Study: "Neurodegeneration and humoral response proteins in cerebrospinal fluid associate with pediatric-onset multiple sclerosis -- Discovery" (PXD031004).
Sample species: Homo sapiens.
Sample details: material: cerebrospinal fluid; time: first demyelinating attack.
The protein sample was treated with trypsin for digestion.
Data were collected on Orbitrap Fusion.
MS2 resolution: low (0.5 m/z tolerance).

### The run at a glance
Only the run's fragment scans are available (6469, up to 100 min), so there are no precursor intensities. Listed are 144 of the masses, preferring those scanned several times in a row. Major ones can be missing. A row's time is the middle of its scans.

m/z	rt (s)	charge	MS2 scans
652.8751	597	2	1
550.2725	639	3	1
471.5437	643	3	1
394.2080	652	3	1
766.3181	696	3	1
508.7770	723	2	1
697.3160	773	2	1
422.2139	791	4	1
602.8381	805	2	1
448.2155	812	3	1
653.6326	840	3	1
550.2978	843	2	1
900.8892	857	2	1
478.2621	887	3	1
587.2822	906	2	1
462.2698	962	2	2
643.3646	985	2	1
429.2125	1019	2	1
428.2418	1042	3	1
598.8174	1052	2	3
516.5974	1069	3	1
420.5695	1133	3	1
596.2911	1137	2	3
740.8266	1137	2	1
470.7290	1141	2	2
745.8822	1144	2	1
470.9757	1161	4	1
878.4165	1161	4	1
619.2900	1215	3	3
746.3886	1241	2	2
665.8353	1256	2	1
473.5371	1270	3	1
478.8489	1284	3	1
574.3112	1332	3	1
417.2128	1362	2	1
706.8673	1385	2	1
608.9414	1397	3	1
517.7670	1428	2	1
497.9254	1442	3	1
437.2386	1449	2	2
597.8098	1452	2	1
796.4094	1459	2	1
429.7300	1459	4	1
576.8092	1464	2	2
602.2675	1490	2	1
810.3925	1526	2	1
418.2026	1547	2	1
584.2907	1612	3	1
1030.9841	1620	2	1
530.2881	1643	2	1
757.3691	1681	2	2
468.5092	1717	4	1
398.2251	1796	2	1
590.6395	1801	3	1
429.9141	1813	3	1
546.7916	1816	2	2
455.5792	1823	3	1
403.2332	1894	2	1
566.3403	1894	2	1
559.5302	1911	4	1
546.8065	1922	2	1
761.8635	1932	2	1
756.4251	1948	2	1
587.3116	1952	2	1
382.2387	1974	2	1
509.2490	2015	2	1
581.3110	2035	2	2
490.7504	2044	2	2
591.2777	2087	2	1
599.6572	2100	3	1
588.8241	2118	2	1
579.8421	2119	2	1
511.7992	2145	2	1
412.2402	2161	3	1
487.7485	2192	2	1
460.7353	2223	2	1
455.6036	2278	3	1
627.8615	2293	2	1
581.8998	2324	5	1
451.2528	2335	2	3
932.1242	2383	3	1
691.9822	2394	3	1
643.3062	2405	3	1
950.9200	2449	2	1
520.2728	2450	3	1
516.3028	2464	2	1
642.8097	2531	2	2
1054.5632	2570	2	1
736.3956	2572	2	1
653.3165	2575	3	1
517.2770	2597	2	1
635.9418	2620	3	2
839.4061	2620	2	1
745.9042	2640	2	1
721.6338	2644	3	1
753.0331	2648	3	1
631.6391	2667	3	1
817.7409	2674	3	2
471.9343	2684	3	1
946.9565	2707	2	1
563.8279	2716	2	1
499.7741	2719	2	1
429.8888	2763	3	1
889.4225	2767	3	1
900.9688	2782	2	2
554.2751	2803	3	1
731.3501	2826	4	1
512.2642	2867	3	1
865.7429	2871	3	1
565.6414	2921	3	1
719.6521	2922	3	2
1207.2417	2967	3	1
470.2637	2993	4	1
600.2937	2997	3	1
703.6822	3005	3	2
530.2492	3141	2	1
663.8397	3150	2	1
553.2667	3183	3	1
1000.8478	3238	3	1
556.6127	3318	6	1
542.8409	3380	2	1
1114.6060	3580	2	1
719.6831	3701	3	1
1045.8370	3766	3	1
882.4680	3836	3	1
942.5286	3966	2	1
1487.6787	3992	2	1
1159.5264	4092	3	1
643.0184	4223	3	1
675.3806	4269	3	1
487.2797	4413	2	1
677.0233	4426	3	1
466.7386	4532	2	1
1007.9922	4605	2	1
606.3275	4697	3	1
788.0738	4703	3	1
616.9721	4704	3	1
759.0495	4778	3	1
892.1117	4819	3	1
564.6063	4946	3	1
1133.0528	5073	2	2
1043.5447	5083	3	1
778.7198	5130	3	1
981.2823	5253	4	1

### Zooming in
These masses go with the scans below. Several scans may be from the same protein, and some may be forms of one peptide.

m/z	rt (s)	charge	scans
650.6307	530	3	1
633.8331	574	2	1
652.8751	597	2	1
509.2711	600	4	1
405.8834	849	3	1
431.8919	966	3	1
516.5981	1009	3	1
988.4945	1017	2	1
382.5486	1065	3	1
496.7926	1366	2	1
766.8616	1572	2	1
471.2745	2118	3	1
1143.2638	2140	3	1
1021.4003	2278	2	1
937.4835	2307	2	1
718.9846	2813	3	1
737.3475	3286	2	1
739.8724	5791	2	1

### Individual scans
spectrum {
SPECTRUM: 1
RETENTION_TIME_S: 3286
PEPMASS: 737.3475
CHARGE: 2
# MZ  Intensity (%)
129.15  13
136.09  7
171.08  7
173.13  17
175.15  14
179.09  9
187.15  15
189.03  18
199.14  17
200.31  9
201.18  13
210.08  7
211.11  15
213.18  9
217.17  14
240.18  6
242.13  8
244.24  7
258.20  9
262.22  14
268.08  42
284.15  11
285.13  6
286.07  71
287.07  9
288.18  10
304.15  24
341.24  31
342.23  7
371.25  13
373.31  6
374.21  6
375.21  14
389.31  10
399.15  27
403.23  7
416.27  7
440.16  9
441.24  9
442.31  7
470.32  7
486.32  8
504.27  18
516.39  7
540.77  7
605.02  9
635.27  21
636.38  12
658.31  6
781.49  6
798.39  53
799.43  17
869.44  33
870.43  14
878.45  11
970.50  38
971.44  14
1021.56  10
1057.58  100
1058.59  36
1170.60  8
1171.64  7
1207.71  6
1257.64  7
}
Labelled peaks:
| m/z | ion |
|---|---|
| 136.09 | immonium Y |
| 175.15 | y1 |
| 189.03 | a2 |
| 199.14 | b2-H2O |
| 217.17 | b2 |
| 244.24 | y2-H2O |
| 262.22 | y2 |
| 286.07 | b3-H2O |
| 304.15 | b3 |
| 375.21 | y3 |
| 389.31 | a4 |
| 399.15 | b4-H2O |
| 504.27 | b5 or y4 |
| 635.27 | y5 |
| 658.31 | b7-H2O |
| 781.49 | y6-NH3 |
| 798.39 | y6 |
| 799.43 | y6 isotope |
| 869.44 | y7 |
| 870.43 | y7 isotope |
| 970.50 | y8 |
| 971.44 | y8 isotope |
| 1057.58 | y9 |
| 1058.59 | y9 isotope |
| 1170.60 | y10 |
| 1171.64 | y10 isotope |
| 1257.64 | y11 |
Top candidate: DTSISTAYMELSR (confidence 0.99)

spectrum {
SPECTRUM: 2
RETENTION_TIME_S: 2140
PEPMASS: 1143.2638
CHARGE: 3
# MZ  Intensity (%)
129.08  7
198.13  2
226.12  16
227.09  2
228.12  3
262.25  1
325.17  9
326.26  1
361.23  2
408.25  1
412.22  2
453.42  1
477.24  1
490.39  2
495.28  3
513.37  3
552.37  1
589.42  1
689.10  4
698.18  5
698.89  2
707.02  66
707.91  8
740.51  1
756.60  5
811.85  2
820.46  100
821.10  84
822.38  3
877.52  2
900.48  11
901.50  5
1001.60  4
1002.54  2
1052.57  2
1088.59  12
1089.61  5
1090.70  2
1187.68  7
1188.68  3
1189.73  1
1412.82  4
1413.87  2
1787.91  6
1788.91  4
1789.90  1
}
Labelled peaks: none
Top candidate: unassigned

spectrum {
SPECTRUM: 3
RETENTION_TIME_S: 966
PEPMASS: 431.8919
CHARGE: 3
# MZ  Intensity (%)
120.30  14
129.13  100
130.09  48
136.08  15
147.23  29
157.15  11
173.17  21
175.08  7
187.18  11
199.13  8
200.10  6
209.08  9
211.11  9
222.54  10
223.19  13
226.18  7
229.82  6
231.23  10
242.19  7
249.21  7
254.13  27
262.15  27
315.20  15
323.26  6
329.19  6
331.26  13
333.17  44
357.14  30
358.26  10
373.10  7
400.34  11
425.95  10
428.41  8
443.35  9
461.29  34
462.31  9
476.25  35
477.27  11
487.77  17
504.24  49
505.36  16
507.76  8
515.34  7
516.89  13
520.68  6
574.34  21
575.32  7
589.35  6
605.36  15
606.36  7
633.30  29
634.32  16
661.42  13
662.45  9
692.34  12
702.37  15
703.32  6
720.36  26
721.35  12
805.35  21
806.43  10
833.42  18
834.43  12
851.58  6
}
Labelled peaks:
| m/z | ion |
|---|---|
| 129.13 | a1 or y1-H2O |
| 147.23 | y1 |
| 226.18 | a2 |
| 231.23 | y4 2+ |
| 254.13 | b2 |
| 262.15 | y2 |
| 315.20 | y3-H2O |
| 329.19 | a3 |
| 331.26 | y6 2+ |
| 333.17 | y3 |
| 357.14 | b3 |
| 358.26 | b3 isotope |
| 425.95 | p-H2O 3+ |
| 461.29 | y4 |
| 462.31 | y4 isotope |
| 476.25 | a4 |
| 504.24 | b4 |
| 505.36 | b4 isotope |
| 507.76 | b9-H2O 2+ |
| 516.89 | b9 2+ |
| 520.68 | y9 2+ |
| 574.34 | y5 or b10 2+ |
| 633.30 | b5 |
| 634.32 | b5 isotope |
| 661.42 | y6 |
| 720.36 | b6 |
| 721.35 | b6 isotope |
| 833.42 | b7 |
| 834.43 | b7 isotope |
Top candidate: RPCFESLKADK (confidence 0.99)

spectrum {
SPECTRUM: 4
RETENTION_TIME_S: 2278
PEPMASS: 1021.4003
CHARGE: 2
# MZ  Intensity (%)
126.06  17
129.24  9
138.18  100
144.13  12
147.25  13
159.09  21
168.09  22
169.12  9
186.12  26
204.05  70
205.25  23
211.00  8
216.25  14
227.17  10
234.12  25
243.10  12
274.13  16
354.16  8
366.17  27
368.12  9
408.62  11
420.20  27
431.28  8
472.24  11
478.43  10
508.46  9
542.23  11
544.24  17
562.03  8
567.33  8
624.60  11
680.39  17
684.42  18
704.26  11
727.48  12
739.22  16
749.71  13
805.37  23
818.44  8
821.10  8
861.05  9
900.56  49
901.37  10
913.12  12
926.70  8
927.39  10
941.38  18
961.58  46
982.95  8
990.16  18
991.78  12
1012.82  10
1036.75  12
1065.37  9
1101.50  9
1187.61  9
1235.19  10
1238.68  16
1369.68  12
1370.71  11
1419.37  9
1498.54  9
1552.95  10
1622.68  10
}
Labelled peaks:
| m/z | ion |
|---|---|
| 147.25 | y1 |
| 159.09 | immonium W |
| 234.12 | y2 |
| 243.10 | b2 |
| 420.20 | y3 |
| 542.23 | y9-H2O 2+ or b9-H2O 2+ |
| 544.24 | b5 |
| 567.33 | y4 |
| 739.22 | y6 |
| 749.71 | y12 2+ |
| 900.56 | y15 2+ |
| 941.38 | y8 or b8 |
| 1101.50 | y9 |
| 1498.54 | y12 |
| 1622.68 | b14 |
Top candidate: IEGDEEMHC(+57.02)SDDGFWSK (confidence 0.99)

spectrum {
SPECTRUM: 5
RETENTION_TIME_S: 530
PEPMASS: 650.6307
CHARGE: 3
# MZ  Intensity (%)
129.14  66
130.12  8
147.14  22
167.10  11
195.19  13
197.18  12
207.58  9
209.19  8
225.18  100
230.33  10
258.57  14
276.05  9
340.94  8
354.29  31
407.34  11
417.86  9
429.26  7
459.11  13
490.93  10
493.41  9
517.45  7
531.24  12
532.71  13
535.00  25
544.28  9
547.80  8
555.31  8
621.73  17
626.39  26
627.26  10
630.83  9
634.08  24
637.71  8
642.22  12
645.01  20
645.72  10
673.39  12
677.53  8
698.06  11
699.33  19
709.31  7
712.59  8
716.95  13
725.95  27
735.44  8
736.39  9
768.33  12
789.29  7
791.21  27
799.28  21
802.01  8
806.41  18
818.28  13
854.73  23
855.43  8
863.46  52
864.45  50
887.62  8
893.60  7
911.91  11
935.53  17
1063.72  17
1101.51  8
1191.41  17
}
Labelled peaks:
| m/z | ion |
|---|---|
| 129.14 | y1-H2O |
| 147.14 | y1 |
| 197.18 | a2 |
| 225.18 | b2 |
| 276.05 | y2 |
| 354.29 | b3 |
| 407.34 | y3 |
| 517.45 | y4-H2O |
| 532.71 | y9 2+ |
| 626.39 | y11 2+ |
| 637.71 | b11 2+ |
| 645.01 | p-H2O 3+ |
| 677.53 | y6 |
| 699.33 | b6 |
| 768.33 | b7-H2O |
| 799.28 | y14 2+ |
| 806.41 | y7 |
| 863.46 | y15 2+ |
| 887.62 | b8 |
| 893.60 | b16-H2O 2+ |
| 935.53 | y8 |
| 1063.72 | y9 |
Top candidate: SHEETDSTKEEAAKMEK (confidence 0.99)

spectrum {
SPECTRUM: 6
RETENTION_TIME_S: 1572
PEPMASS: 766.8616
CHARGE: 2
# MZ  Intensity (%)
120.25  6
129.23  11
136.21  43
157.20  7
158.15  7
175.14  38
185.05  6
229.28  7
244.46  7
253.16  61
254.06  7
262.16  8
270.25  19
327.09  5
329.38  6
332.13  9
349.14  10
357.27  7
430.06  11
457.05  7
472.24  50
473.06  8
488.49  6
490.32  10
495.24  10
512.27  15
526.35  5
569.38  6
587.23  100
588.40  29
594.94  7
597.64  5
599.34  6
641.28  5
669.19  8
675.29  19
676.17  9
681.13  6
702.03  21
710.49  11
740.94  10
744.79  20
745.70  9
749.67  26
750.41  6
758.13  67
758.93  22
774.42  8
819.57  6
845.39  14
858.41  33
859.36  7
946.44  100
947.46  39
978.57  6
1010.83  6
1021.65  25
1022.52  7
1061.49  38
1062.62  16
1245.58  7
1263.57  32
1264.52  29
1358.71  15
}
Labelled peaks:
| m/z | ion |
|---|---|
| 136.21 | immonium Y |
| 157.20 | y1-H2O |
| 158.15 | y1-NH3 |
| 175.14 | y1 |
| 229.28 | y2-NH3 |
| 253.16 | b2-NH3 |
| 270.25 | b2 |
| 329.38 | a3 |
| 332.13 | y3-NH3 |
| 349.14 | y3 |
| 357.27 | b3 |
| 472.24 | b4 |
| 473.06 | b4 isotope |
| 495.24 | y4-NH3 |
| 512.27 | y4 |
| 569.38 | b5-H2O |
| 587.23 | b5 |
| 588.40 | b5 isotope |
| 675.29 | y5 |
| 676.17 | y5 isotope |
| 710.49 | y12 2+ |
| 758.13 | p-H2O 2+ |
| 774.42 | y6 |
| 845.39 | y7 |
| 858.41 | b8 |
| 859.36 | b8 isotope |
| 946.44 | y8 |
| 947.46 | y8 isotope |
| 1021.65 | b9 |
| 1022.52 | b9 isotope |
| 1061.49 | y9 |
| 1062.62 | y9 isotope |
| 1245.58 | y11-H2O |
| 1263.57 | y11 |
| 1264.52 | y11 isotope |
| 1358.71 | b12 |
Top candidate: LRSDDTAVYYCAR (confidence 0.99)

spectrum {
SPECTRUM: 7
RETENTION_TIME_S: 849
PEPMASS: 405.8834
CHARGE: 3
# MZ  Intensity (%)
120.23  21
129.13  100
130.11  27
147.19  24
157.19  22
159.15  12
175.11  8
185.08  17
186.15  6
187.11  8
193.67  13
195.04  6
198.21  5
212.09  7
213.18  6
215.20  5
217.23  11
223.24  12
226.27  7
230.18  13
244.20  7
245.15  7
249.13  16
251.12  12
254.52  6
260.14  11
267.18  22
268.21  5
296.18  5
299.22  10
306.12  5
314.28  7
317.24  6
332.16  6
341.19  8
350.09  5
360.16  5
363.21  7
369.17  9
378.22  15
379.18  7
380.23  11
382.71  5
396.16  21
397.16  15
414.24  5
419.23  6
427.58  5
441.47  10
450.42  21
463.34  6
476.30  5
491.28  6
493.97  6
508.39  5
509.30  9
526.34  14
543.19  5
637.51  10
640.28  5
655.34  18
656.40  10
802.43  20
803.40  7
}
Labelled peaks:
| m/z | ion |
|---|---|
| 120.23 | immonium F |
| 129.13 | y1-H2O |
| 147.19 | y1 |
| 159.15 | b3 2+ |
| 230.18 | b2 |
| 260.14 | y2 |
| 299.22 | b3-H2O |
| 317.24 | b3 |
| 380.23 | y3-NH3 |
| 396.16 | b4-H2O |
| 414.24 | b4 |
| 450.42 | y7 2+ |
| 493.97 | y8 2+ |
| 509.30 | y4-NH3 |
| 526.34 | y4 |
| 655.34 | y5 |
| 802.43 | y6 |
| 803.40 | y6 isotope |
Top candidate: TKSPFEQ(+0.98)HIK (confidence 0.99)

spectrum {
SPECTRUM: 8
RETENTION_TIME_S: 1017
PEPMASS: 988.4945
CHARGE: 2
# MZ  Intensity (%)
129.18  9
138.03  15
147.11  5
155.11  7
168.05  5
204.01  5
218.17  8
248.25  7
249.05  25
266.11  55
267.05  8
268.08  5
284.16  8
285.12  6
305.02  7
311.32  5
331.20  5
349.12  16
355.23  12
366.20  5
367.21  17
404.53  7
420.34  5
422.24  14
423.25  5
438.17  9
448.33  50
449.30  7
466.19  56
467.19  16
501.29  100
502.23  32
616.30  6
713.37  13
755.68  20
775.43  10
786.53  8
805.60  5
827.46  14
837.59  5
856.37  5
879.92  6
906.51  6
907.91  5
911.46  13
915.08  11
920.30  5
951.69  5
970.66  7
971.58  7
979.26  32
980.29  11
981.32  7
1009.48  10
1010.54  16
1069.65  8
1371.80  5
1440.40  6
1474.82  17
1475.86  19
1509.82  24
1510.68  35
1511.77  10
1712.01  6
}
Labelled peaks:
| m/z | ion |
|---|---|
| 129.18 | y1-H2O |
| 147.11 | y1 |
| 218.17 | y2 |
| 248.25 | b2-H2O |
| 249.05 | b2-NH3 |
| 266.11 | b2 |
| 349.12 | b3-H2O |
| 367.21 | b3 |
| 438.17 | a4 |
| 448.33 | b4-H2O |
| 466.19 | b4 |
| 467.19 | b4 isotope |
| 501.29 | y4 |
| 502.23 | y4 isotope |
| 616.30 | y5 |
| 713.37 | y6 |
| 755.68 | y14 2+ |
| 786.53 | b15 2+ |
| 827.46 | y7 |
| 906.51 | b8 |
| 915.08 | b17 2+ |
| 979.26 | p-H2O 2+ |
| 1069.65 | y10 |
| 1474.82 | b14 |
| 1475.86 | b14 isotope |
| 1509.82 | y14 |
Top candidate: HQTVPQNTGGKNPDPWAK with an M+1 precursor (confidence 0.90)

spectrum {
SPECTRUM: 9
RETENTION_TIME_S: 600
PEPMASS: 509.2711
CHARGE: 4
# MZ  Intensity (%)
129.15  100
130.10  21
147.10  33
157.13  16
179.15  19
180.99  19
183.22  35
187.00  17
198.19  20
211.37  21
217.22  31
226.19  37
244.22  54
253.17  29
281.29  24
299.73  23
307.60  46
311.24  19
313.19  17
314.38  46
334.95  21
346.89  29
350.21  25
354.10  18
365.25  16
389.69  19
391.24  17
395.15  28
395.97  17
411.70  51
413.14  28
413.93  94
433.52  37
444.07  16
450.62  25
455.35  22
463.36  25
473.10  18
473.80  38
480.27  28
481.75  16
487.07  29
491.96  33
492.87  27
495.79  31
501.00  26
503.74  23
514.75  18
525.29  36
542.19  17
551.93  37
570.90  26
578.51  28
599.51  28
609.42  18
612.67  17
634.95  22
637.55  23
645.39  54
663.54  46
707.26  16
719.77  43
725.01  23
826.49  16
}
Labelled peaks:
| m/z | ion |
|---|---|
| 129.15 | y1-H2O |
| 147.10 | y1 |
| 226.19 | y2-H2O or b2-H2O |
| 244.22 | y2 or b2 |
| 719.77 | y13 2+ |
| 826.49 | y7-NH3 |
Top candidate: KDHSKPISNPSDNKELPK (confidence 0.99)

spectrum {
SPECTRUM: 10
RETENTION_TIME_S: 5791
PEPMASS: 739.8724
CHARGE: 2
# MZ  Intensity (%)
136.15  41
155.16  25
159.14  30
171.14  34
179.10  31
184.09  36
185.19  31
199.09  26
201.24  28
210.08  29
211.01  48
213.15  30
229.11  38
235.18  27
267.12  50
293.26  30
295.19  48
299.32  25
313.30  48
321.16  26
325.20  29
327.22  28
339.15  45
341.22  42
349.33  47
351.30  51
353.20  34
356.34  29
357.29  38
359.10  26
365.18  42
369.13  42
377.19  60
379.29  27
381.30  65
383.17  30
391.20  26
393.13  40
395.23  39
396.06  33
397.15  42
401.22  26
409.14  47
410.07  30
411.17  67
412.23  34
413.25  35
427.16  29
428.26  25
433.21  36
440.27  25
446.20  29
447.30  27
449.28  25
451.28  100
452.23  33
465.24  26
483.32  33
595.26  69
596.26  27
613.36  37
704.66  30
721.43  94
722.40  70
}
Labelled peaks: none
Top candidate: none found

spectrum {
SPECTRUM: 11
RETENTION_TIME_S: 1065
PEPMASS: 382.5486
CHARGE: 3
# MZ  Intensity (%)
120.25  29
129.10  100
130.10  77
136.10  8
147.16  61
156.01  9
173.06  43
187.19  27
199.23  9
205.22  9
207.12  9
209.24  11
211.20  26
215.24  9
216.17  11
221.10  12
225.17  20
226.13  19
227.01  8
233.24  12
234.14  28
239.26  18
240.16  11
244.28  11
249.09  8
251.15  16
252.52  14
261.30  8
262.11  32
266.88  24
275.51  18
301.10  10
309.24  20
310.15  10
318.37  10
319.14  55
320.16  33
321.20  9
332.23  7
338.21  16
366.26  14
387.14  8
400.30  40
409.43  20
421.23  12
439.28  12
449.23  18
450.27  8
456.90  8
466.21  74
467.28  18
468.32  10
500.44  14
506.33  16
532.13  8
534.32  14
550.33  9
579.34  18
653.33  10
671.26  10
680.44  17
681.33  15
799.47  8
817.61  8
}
Labelled peaks:
| m/z | ion |
|---|---|
| 129.10 | y1-H2O |
| 147.16 | y1 |
| 211.20 | b3 2+ |
| 216.17 | y2-H2O |
| 234.14 | y2 |
| 400.30 | b7 2+ |
| 421.23 | b3 |
| 456.90 | b8 2+ |
| 500.44 | b9 2+ |
| 799.47 | b7 |
Top candidate: YEKAIGHLSK (confidence 0.50) / KWIKDGPSSK (confidence 0.10) / something unlisted (confidence 0.40)
The fragments do not clearly separate these candidates.

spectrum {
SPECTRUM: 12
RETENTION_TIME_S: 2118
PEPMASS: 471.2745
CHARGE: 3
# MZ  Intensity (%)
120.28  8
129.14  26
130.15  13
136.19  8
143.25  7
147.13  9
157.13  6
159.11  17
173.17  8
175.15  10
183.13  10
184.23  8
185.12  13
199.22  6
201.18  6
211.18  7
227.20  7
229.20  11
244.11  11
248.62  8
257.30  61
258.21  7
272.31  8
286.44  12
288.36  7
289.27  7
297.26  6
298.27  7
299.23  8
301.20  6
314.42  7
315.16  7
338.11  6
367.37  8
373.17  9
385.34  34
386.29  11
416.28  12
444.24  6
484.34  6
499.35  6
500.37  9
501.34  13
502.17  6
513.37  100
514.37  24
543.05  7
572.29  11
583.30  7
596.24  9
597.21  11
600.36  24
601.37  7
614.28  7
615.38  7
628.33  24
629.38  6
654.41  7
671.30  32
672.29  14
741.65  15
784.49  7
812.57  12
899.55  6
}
Labelled peaks:
| m/z | ion |
|---|---|
| 129.14 | y1-H2O |
| 147.13 | y1 |
| 159.11 | immonium W |
| 257.30 | y4 2+ |
| 297.26 | b3-H2O |
| 315.16 | b3 |
| 416.28 | y3 |
| 484.34 | b4-NH3 |
| 501.34 | b4 |
| 513.37 | y4 |
| 514.37 | y4 isotope |
| 572.29 | a5 |
| 583.30 | b5-NH3 |
| 600.36 | b5 |
| 601.37 | b5 isotope |
| 628.33 | y5 |
| 629.38 | y5 isotope |
| 671.30 | b6 |
| 672.29 | b6 isotope |
| 784.49 | b7 |
| 812.57 | y7 |
| 899.55 | b8 |
Top candidate: KGEWVALN(+0.98)PLRK (confidence 0.99)

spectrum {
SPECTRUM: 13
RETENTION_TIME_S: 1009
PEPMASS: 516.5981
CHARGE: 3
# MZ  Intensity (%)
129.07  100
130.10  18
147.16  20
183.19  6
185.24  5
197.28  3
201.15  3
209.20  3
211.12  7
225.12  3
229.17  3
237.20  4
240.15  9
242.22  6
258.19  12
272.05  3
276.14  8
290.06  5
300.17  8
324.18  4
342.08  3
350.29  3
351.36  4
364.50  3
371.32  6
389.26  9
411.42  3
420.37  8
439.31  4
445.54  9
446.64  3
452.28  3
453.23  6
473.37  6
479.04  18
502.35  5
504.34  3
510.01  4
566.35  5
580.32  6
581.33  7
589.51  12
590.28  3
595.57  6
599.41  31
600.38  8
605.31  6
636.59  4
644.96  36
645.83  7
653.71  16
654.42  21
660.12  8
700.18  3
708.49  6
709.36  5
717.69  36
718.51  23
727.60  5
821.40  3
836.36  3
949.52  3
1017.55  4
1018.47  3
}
Labelled peaks:
| m/z | ion |
|---|---|
| 129.07 | y1-H2O |
| 147.16 | y1 |
| 258.19 | y2-H2O or b5 2+ |
| 276.14 | y2 |
| 371.32 | y3-H2O |
| 389.26 | y3 |
| 453.23 | y8 2+ |
| 580.32 | b11 2+ |
| 605.31 | y5 |
| 644.96 | y12 2+ |
Top candidate: QMAAIQGKN(+0.98)ESLEK (confidence 0.45) / QMAAIQ(+0.98)GKNESLEK (confidence 0.05) / something unlisted (confidence 0.50)
The site of the modification is ambiguous.

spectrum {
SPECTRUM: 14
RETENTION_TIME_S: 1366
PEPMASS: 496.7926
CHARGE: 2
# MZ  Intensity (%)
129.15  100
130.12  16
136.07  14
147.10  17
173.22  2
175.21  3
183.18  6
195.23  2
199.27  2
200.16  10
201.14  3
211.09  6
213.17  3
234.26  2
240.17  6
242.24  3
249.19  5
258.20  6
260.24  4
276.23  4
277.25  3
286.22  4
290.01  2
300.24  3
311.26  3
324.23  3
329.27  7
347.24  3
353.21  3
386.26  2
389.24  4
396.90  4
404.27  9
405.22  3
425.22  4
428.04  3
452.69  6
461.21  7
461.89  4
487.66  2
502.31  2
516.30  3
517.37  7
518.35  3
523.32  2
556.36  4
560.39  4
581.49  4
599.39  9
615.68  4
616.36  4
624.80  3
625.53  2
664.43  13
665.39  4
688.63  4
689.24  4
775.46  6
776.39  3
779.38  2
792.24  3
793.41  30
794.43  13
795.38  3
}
Labelled peaks:
| m/z | ion |
|---|---|
| 129.15 | y1-H2O |
| 147.10 | y1 |
| 183.18 | b2-NH3 |
| 200.16 | b2 |
| 242.24 | y2-H2O |
| 260.24 | y2 |
| 311.26 | b3-H2O |
| 347.24 | y3 |
| 386.26 | y4-H2O |
| 404.27 | y4 |
| 405.22 | y4 isotope |
| 517.37 | y5 |
| 518.35 | y5 isotope |
| 664.43 | y6 |
| 665.39 | y6 isotope |
| 775.46 | y7-H2O |
| 793.41 | y7 |
| 794.43 | y7 isotope |
Top candidate: AKEFLGSLK (confidence 0.99)

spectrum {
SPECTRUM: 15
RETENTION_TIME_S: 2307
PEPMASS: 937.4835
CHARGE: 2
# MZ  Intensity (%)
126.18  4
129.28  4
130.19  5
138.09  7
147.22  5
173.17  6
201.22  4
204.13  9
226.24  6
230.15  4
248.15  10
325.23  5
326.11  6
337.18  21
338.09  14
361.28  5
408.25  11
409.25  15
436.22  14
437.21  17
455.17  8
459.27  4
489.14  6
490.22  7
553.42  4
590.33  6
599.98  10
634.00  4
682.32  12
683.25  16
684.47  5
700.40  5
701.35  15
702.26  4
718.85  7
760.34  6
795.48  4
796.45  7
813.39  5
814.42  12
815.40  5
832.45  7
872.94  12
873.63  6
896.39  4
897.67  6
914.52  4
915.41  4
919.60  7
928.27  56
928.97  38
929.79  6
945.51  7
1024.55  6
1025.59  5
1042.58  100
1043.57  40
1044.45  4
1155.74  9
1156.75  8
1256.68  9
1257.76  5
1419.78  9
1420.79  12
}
Labelled peaks:
| m/z | ion |
|---|---|
| 147.22 | y1 |
| 230.15 | y2-H2O |
| 248.15 | y2 |
| 361.28 | y3 |
| 437.21 | b4-H2O |
| 455.17 | b4 |
| 490.22 | y4 |
| 590.33 | a5 |
| 701.35 | b6-H2O |
| 814.42 | b7-H2O |
| 832.45 | b7 |
| 872.94 | y15 2+ |
| 928.27 | p-H2O 2+ |
| 945.51 | y8 |
| 1024.55 | y9-H2O |
| 1042.58 | y9 |
| 1043.57 | y9 isotope |
| 1155.74 | y10 |
| 1156.75 | y10 isotope |
| 1256.68 | y11 |
| 1257.76 | y11 isotope |
| 1419.78 | y12 |
Top candidate: EPQ(+0.98)VYTLPPSRDELTK (confidence 0.55) / something unlisted (confidence 0.45)

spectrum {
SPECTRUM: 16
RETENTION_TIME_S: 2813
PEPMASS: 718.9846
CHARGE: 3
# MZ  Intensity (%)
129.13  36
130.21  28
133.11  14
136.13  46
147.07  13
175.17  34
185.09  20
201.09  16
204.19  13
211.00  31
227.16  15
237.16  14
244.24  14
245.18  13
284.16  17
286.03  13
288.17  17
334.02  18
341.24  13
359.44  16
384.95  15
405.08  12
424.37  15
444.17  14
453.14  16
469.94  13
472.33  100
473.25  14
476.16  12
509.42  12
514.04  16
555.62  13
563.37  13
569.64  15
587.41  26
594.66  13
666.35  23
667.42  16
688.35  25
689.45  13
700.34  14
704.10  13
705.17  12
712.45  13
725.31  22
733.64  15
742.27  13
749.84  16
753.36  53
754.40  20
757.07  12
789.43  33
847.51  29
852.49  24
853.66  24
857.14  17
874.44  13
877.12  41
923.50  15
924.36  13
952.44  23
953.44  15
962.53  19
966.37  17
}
Labelled peaks:
| m/z | ion |
|---|---|
| 129.13 | b4 2+ |
| 175.17 | y1 |
| 962.53 | b32 2+ |
Top candidate: AAGGGGGGGGGGGGGGGGGGVGGGGAGGGAGGGR (confidence 0.45) / something unlisted (confidence 0.55)

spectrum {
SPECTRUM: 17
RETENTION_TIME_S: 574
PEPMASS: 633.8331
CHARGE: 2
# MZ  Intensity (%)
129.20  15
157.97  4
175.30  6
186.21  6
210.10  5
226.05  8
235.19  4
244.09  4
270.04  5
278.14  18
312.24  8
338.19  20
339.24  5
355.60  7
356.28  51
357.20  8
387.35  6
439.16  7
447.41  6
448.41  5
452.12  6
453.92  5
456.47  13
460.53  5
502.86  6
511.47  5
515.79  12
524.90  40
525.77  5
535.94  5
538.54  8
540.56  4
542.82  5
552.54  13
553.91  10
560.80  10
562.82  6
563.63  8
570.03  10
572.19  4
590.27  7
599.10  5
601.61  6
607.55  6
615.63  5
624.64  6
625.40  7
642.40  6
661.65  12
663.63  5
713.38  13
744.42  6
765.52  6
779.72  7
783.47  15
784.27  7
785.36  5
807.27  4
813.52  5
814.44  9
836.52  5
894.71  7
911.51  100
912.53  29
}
Labelled peaks:
| m/z | ion |
|---|---|
| 338.19 | b3-H2O |
| 356.28 | b3 |
| 357.20 | b3 isotope |
| 456.47 | y8 2+ |
| 515.79 | y9-H2O 2+ |
| 524.90 | y9 2+ |
| 713.38 | y6 |
| 814.44 | y7 |
| 911.51 | y8 |
| 912.53 | y8 isotope |
Top candidate: FAHPTPRPSEK (confidence 0.99)

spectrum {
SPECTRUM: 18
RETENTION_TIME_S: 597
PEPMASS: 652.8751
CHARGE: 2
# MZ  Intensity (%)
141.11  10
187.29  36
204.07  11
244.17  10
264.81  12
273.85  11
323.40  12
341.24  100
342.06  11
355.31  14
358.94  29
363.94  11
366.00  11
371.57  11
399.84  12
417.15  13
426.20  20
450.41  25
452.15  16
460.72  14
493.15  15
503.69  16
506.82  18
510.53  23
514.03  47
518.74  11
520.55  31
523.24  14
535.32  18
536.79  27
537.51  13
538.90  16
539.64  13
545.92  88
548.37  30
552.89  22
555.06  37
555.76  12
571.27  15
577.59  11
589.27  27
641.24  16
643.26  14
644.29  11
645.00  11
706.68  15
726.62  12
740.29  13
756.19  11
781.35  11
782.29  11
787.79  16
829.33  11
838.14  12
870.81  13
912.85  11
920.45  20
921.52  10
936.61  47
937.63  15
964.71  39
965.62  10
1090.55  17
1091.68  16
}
Labelled peaks:
| m/z | ion |
|---|---|
| 244.17 | y2 |
| 355.31 | y3-NH3 |
| 426.20 | y4-NH3 |
| 514.03 | y5 |
Top candidate: QPPRGPSAAAKPK (confidence 0.50) / something unlisted (confidence 0.50)

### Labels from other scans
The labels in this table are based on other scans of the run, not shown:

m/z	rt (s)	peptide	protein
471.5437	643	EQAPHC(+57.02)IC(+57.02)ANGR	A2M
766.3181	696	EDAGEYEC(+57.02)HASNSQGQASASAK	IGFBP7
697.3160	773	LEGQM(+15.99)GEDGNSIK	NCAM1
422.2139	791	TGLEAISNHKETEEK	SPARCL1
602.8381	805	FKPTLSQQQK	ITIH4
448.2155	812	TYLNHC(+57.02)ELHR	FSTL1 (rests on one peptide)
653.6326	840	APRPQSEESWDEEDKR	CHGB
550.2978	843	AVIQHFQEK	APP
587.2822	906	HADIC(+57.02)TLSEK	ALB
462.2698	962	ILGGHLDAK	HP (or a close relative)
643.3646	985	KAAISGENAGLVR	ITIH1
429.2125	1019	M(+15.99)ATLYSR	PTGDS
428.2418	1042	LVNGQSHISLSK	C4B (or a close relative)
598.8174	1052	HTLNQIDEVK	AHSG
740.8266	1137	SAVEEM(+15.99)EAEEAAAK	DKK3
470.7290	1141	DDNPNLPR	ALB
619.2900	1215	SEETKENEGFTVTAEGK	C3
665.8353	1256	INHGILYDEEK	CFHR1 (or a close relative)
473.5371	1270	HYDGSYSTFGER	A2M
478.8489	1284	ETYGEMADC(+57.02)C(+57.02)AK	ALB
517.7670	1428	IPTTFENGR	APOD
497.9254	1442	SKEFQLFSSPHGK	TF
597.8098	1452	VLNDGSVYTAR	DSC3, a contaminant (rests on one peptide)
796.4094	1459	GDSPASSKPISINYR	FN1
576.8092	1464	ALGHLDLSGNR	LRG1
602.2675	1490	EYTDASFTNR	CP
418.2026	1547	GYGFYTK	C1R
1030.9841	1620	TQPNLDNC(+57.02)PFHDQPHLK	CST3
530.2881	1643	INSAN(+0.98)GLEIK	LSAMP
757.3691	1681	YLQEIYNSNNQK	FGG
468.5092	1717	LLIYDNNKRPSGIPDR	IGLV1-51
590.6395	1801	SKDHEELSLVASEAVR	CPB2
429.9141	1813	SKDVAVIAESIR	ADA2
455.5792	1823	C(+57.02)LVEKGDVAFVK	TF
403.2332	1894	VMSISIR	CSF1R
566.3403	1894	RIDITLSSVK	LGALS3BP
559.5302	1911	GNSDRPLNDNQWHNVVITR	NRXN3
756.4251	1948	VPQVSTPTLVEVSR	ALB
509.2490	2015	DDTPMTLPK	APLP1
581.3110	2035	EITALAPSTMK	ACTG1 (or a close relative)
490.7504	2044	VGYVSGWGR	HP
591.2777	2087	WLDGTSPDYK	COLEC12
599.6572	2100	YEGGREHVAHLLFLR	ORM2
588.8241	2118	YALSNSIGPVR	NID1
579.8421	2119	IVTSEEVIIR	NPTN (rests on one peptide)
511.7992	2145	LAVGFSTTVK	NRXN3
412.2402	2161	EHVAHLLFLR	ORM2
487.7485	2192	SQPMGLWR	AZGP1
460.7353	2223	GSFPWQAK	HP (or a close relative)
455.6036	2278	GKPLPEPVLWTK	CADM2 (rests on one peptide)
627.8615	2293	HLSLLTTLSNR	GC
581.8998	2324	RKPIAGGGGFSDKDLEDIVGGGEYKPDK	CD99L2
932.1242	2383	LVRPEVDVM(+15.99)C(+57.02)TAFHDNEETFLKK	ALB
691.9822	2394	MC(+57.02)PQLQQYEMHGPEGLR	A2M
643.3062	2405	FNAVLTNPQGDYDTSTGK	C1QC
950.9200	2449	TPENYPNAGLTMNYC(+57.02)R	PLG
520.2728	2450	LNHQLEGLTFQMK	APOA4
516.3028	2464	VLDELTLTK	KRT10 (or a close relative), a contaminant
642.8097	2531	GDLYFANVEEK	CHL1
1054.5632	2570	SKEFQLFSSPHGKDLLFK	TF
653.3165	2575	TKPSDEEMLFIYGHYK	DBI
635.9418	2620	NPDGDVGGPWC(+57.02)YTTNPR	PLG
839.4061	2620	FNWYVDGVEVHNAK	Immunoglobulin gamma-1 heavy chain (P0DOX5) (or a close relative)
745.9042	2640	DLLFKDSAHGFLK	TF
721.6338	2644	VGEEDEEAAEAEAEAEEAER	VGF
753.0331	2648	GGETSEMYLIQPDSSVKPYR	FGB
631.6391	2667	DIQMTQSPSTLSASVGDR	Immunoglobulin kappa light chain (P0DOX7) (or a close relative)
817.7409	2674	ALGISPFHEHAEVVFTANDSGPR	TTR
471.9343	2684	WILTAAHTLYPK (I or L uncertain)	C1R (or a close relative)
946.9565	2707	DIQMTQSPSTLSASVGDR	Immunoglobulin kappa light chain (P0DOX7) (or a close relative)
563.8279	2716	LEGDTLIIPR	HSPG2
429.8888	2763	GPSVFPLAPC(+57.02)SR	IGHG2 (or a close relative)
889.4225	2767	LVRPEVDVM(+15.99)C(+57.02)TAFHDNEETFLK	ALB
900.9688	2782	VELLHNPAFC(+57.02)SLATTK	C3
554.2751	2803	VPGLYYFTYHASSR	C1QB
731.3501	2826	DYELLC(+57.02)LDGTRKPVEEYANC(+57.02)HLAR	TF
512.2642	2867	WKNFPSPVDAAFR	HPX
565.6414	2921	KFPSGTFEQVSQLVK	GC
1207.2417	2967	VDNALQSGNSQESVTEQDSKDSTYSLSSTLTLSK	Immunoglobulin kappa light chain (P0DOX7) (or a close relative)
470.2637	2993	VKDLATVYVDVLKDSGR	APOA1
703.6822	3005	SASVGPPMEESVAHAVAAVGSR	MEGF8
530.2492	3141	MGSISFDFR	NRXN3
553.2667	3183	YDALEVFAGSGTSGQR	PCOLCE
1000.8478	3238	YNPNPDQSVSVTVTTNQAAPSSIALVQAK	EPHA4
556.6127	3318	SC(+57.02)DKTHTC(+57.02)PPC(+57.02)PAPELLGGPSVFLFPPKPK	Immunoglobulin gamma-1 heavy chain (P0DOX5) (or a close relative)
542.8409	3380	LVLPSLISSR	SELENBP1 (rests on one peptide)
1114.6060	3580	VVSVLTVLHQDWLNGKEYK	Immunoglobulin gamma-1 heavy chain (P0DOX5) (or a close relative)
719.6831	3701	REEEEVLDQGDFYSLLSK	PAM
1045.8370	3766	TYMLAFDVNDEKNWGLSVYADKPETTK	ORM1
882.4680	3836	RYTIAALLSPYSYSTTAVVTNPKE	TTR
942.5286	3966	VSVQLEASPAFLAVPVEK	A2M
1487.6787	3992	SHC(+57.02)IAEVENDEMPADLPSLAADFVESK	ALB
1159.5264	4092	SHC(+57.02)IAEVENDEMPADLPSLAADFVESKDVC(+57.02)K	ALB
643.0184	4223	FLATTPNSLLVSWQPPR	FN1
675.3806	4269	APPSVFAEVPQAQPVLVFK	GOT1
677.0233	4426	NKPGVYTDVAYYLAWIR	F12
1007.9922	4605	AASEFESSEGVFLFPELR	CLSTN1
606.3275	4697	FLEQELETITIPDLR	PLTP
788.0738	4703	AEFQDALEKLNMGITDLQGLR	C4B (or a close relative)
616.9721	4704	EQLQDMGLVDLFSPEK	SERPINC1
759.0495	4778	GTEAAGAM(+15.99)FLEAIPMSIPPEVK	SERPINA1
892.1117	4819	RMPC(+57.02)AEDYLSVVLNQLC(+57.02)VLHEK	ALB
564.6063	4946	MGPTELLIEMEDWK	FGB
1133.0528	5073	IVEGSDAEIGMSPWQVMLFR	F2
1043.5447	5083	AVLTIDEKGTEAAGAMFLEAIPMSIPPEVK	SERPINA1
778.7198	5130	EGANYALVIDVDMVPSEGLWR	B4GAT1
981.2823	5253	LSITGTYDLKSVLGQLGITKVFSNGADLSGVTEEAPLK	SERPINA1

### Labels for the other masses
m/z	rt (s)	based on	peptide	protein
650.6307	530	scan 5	SHEETDSTKEEAAKMEK	SCG3
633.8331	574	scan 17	FAHPTPRPSEK	ADA2
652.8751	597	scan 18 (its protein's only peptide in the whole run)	QPPRGPSAAAKPK (uncertain)	FBXL6, if the peptide is right (rests on one peptide)
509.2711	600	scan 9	KDHSKPISNPSDNKELPK	TGOLN2
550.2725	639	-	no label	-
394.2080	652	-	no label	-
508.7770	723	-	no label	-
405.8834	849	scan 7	TKSPFEQ(+0.98)HIK	FAM3C
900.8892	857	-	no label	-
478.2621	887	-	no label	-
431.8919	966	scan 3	RPCFESLKADK	AFM
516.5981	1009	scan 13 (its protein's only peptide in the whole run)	QMAAIQGKN(+0.98)ESLEK (only a guess)	CCDC158, if the peptide is right (rests on one peptide)
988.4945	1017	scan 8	HQTVPQNTGGKNPDPWAK with an M+1 precursor	TF
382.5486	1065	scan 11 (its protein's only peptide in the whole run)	YEKAIGHLSK (only a guess)	ELP1, if the peptide is right (rests on one peptide)
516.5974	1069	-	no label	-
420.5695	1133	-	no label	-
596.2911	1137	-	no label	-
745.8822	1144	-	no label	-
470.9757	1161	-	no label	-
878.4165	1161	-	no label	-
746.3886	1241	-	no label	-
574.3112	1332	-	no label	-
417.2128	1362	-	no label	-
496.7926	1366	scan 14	AKEFLGSLK	ECRG4
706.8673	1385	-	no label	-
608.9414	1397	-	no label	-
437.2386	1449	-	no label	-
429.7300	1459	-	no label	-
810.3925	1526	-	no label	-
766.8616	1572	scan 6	LRSDDTAVYYCAR	IGHV1-2 (or a close relative)
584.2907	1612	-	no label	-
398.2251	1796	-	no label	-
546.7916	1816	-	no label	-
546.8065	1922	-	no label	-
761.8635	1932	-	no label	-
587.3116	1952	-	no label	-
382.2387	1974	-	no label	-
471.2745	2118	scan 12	KGEWVALN(+0.98)PLRK	CFH
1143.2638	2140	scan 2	no label	-
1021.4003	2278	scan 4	IEGDEEMHC(+57.02)SDDGFWSK	CFH
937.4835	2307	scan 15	EPQ(+0.98)VYTLPPSRDELTK (uncertain)	Immunoglobulin gamma-1 heavy chain (P0DOX5) (or a close relative), if the peptide is right
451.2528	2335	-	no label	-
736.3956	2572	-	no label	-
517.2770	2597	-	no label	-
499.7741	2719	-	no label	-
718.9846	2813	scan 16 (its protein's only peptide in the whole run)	AAGGGGGGGGGGGGGGGGGGVGGGGAGGGAGGGR (only a guess)	SHOX2, if the peptide is right (rests on one peptide)
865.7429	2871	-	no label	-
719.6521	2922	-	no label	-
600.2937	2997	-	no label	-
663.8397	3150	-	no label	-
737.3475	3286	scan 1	DTSISTAYMELSR	IGHV1-2
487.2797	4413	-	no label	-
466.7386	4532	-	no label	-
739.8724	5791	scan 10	no label	-

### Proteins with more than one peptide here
- Scans 1 and 6: 2 peptides of Immunoglobulin heavy variable 1-2 (IGHV1-2, P23083). These scans cover residues 92-117 of its 117 residues. 1 of the peptides could also come from a close relative.
- Scans 4 and 12: 2 peptides of Complement factor H (CFH, P08603). These scans cover residues 68-79 and 184-200 of its 1231 residues.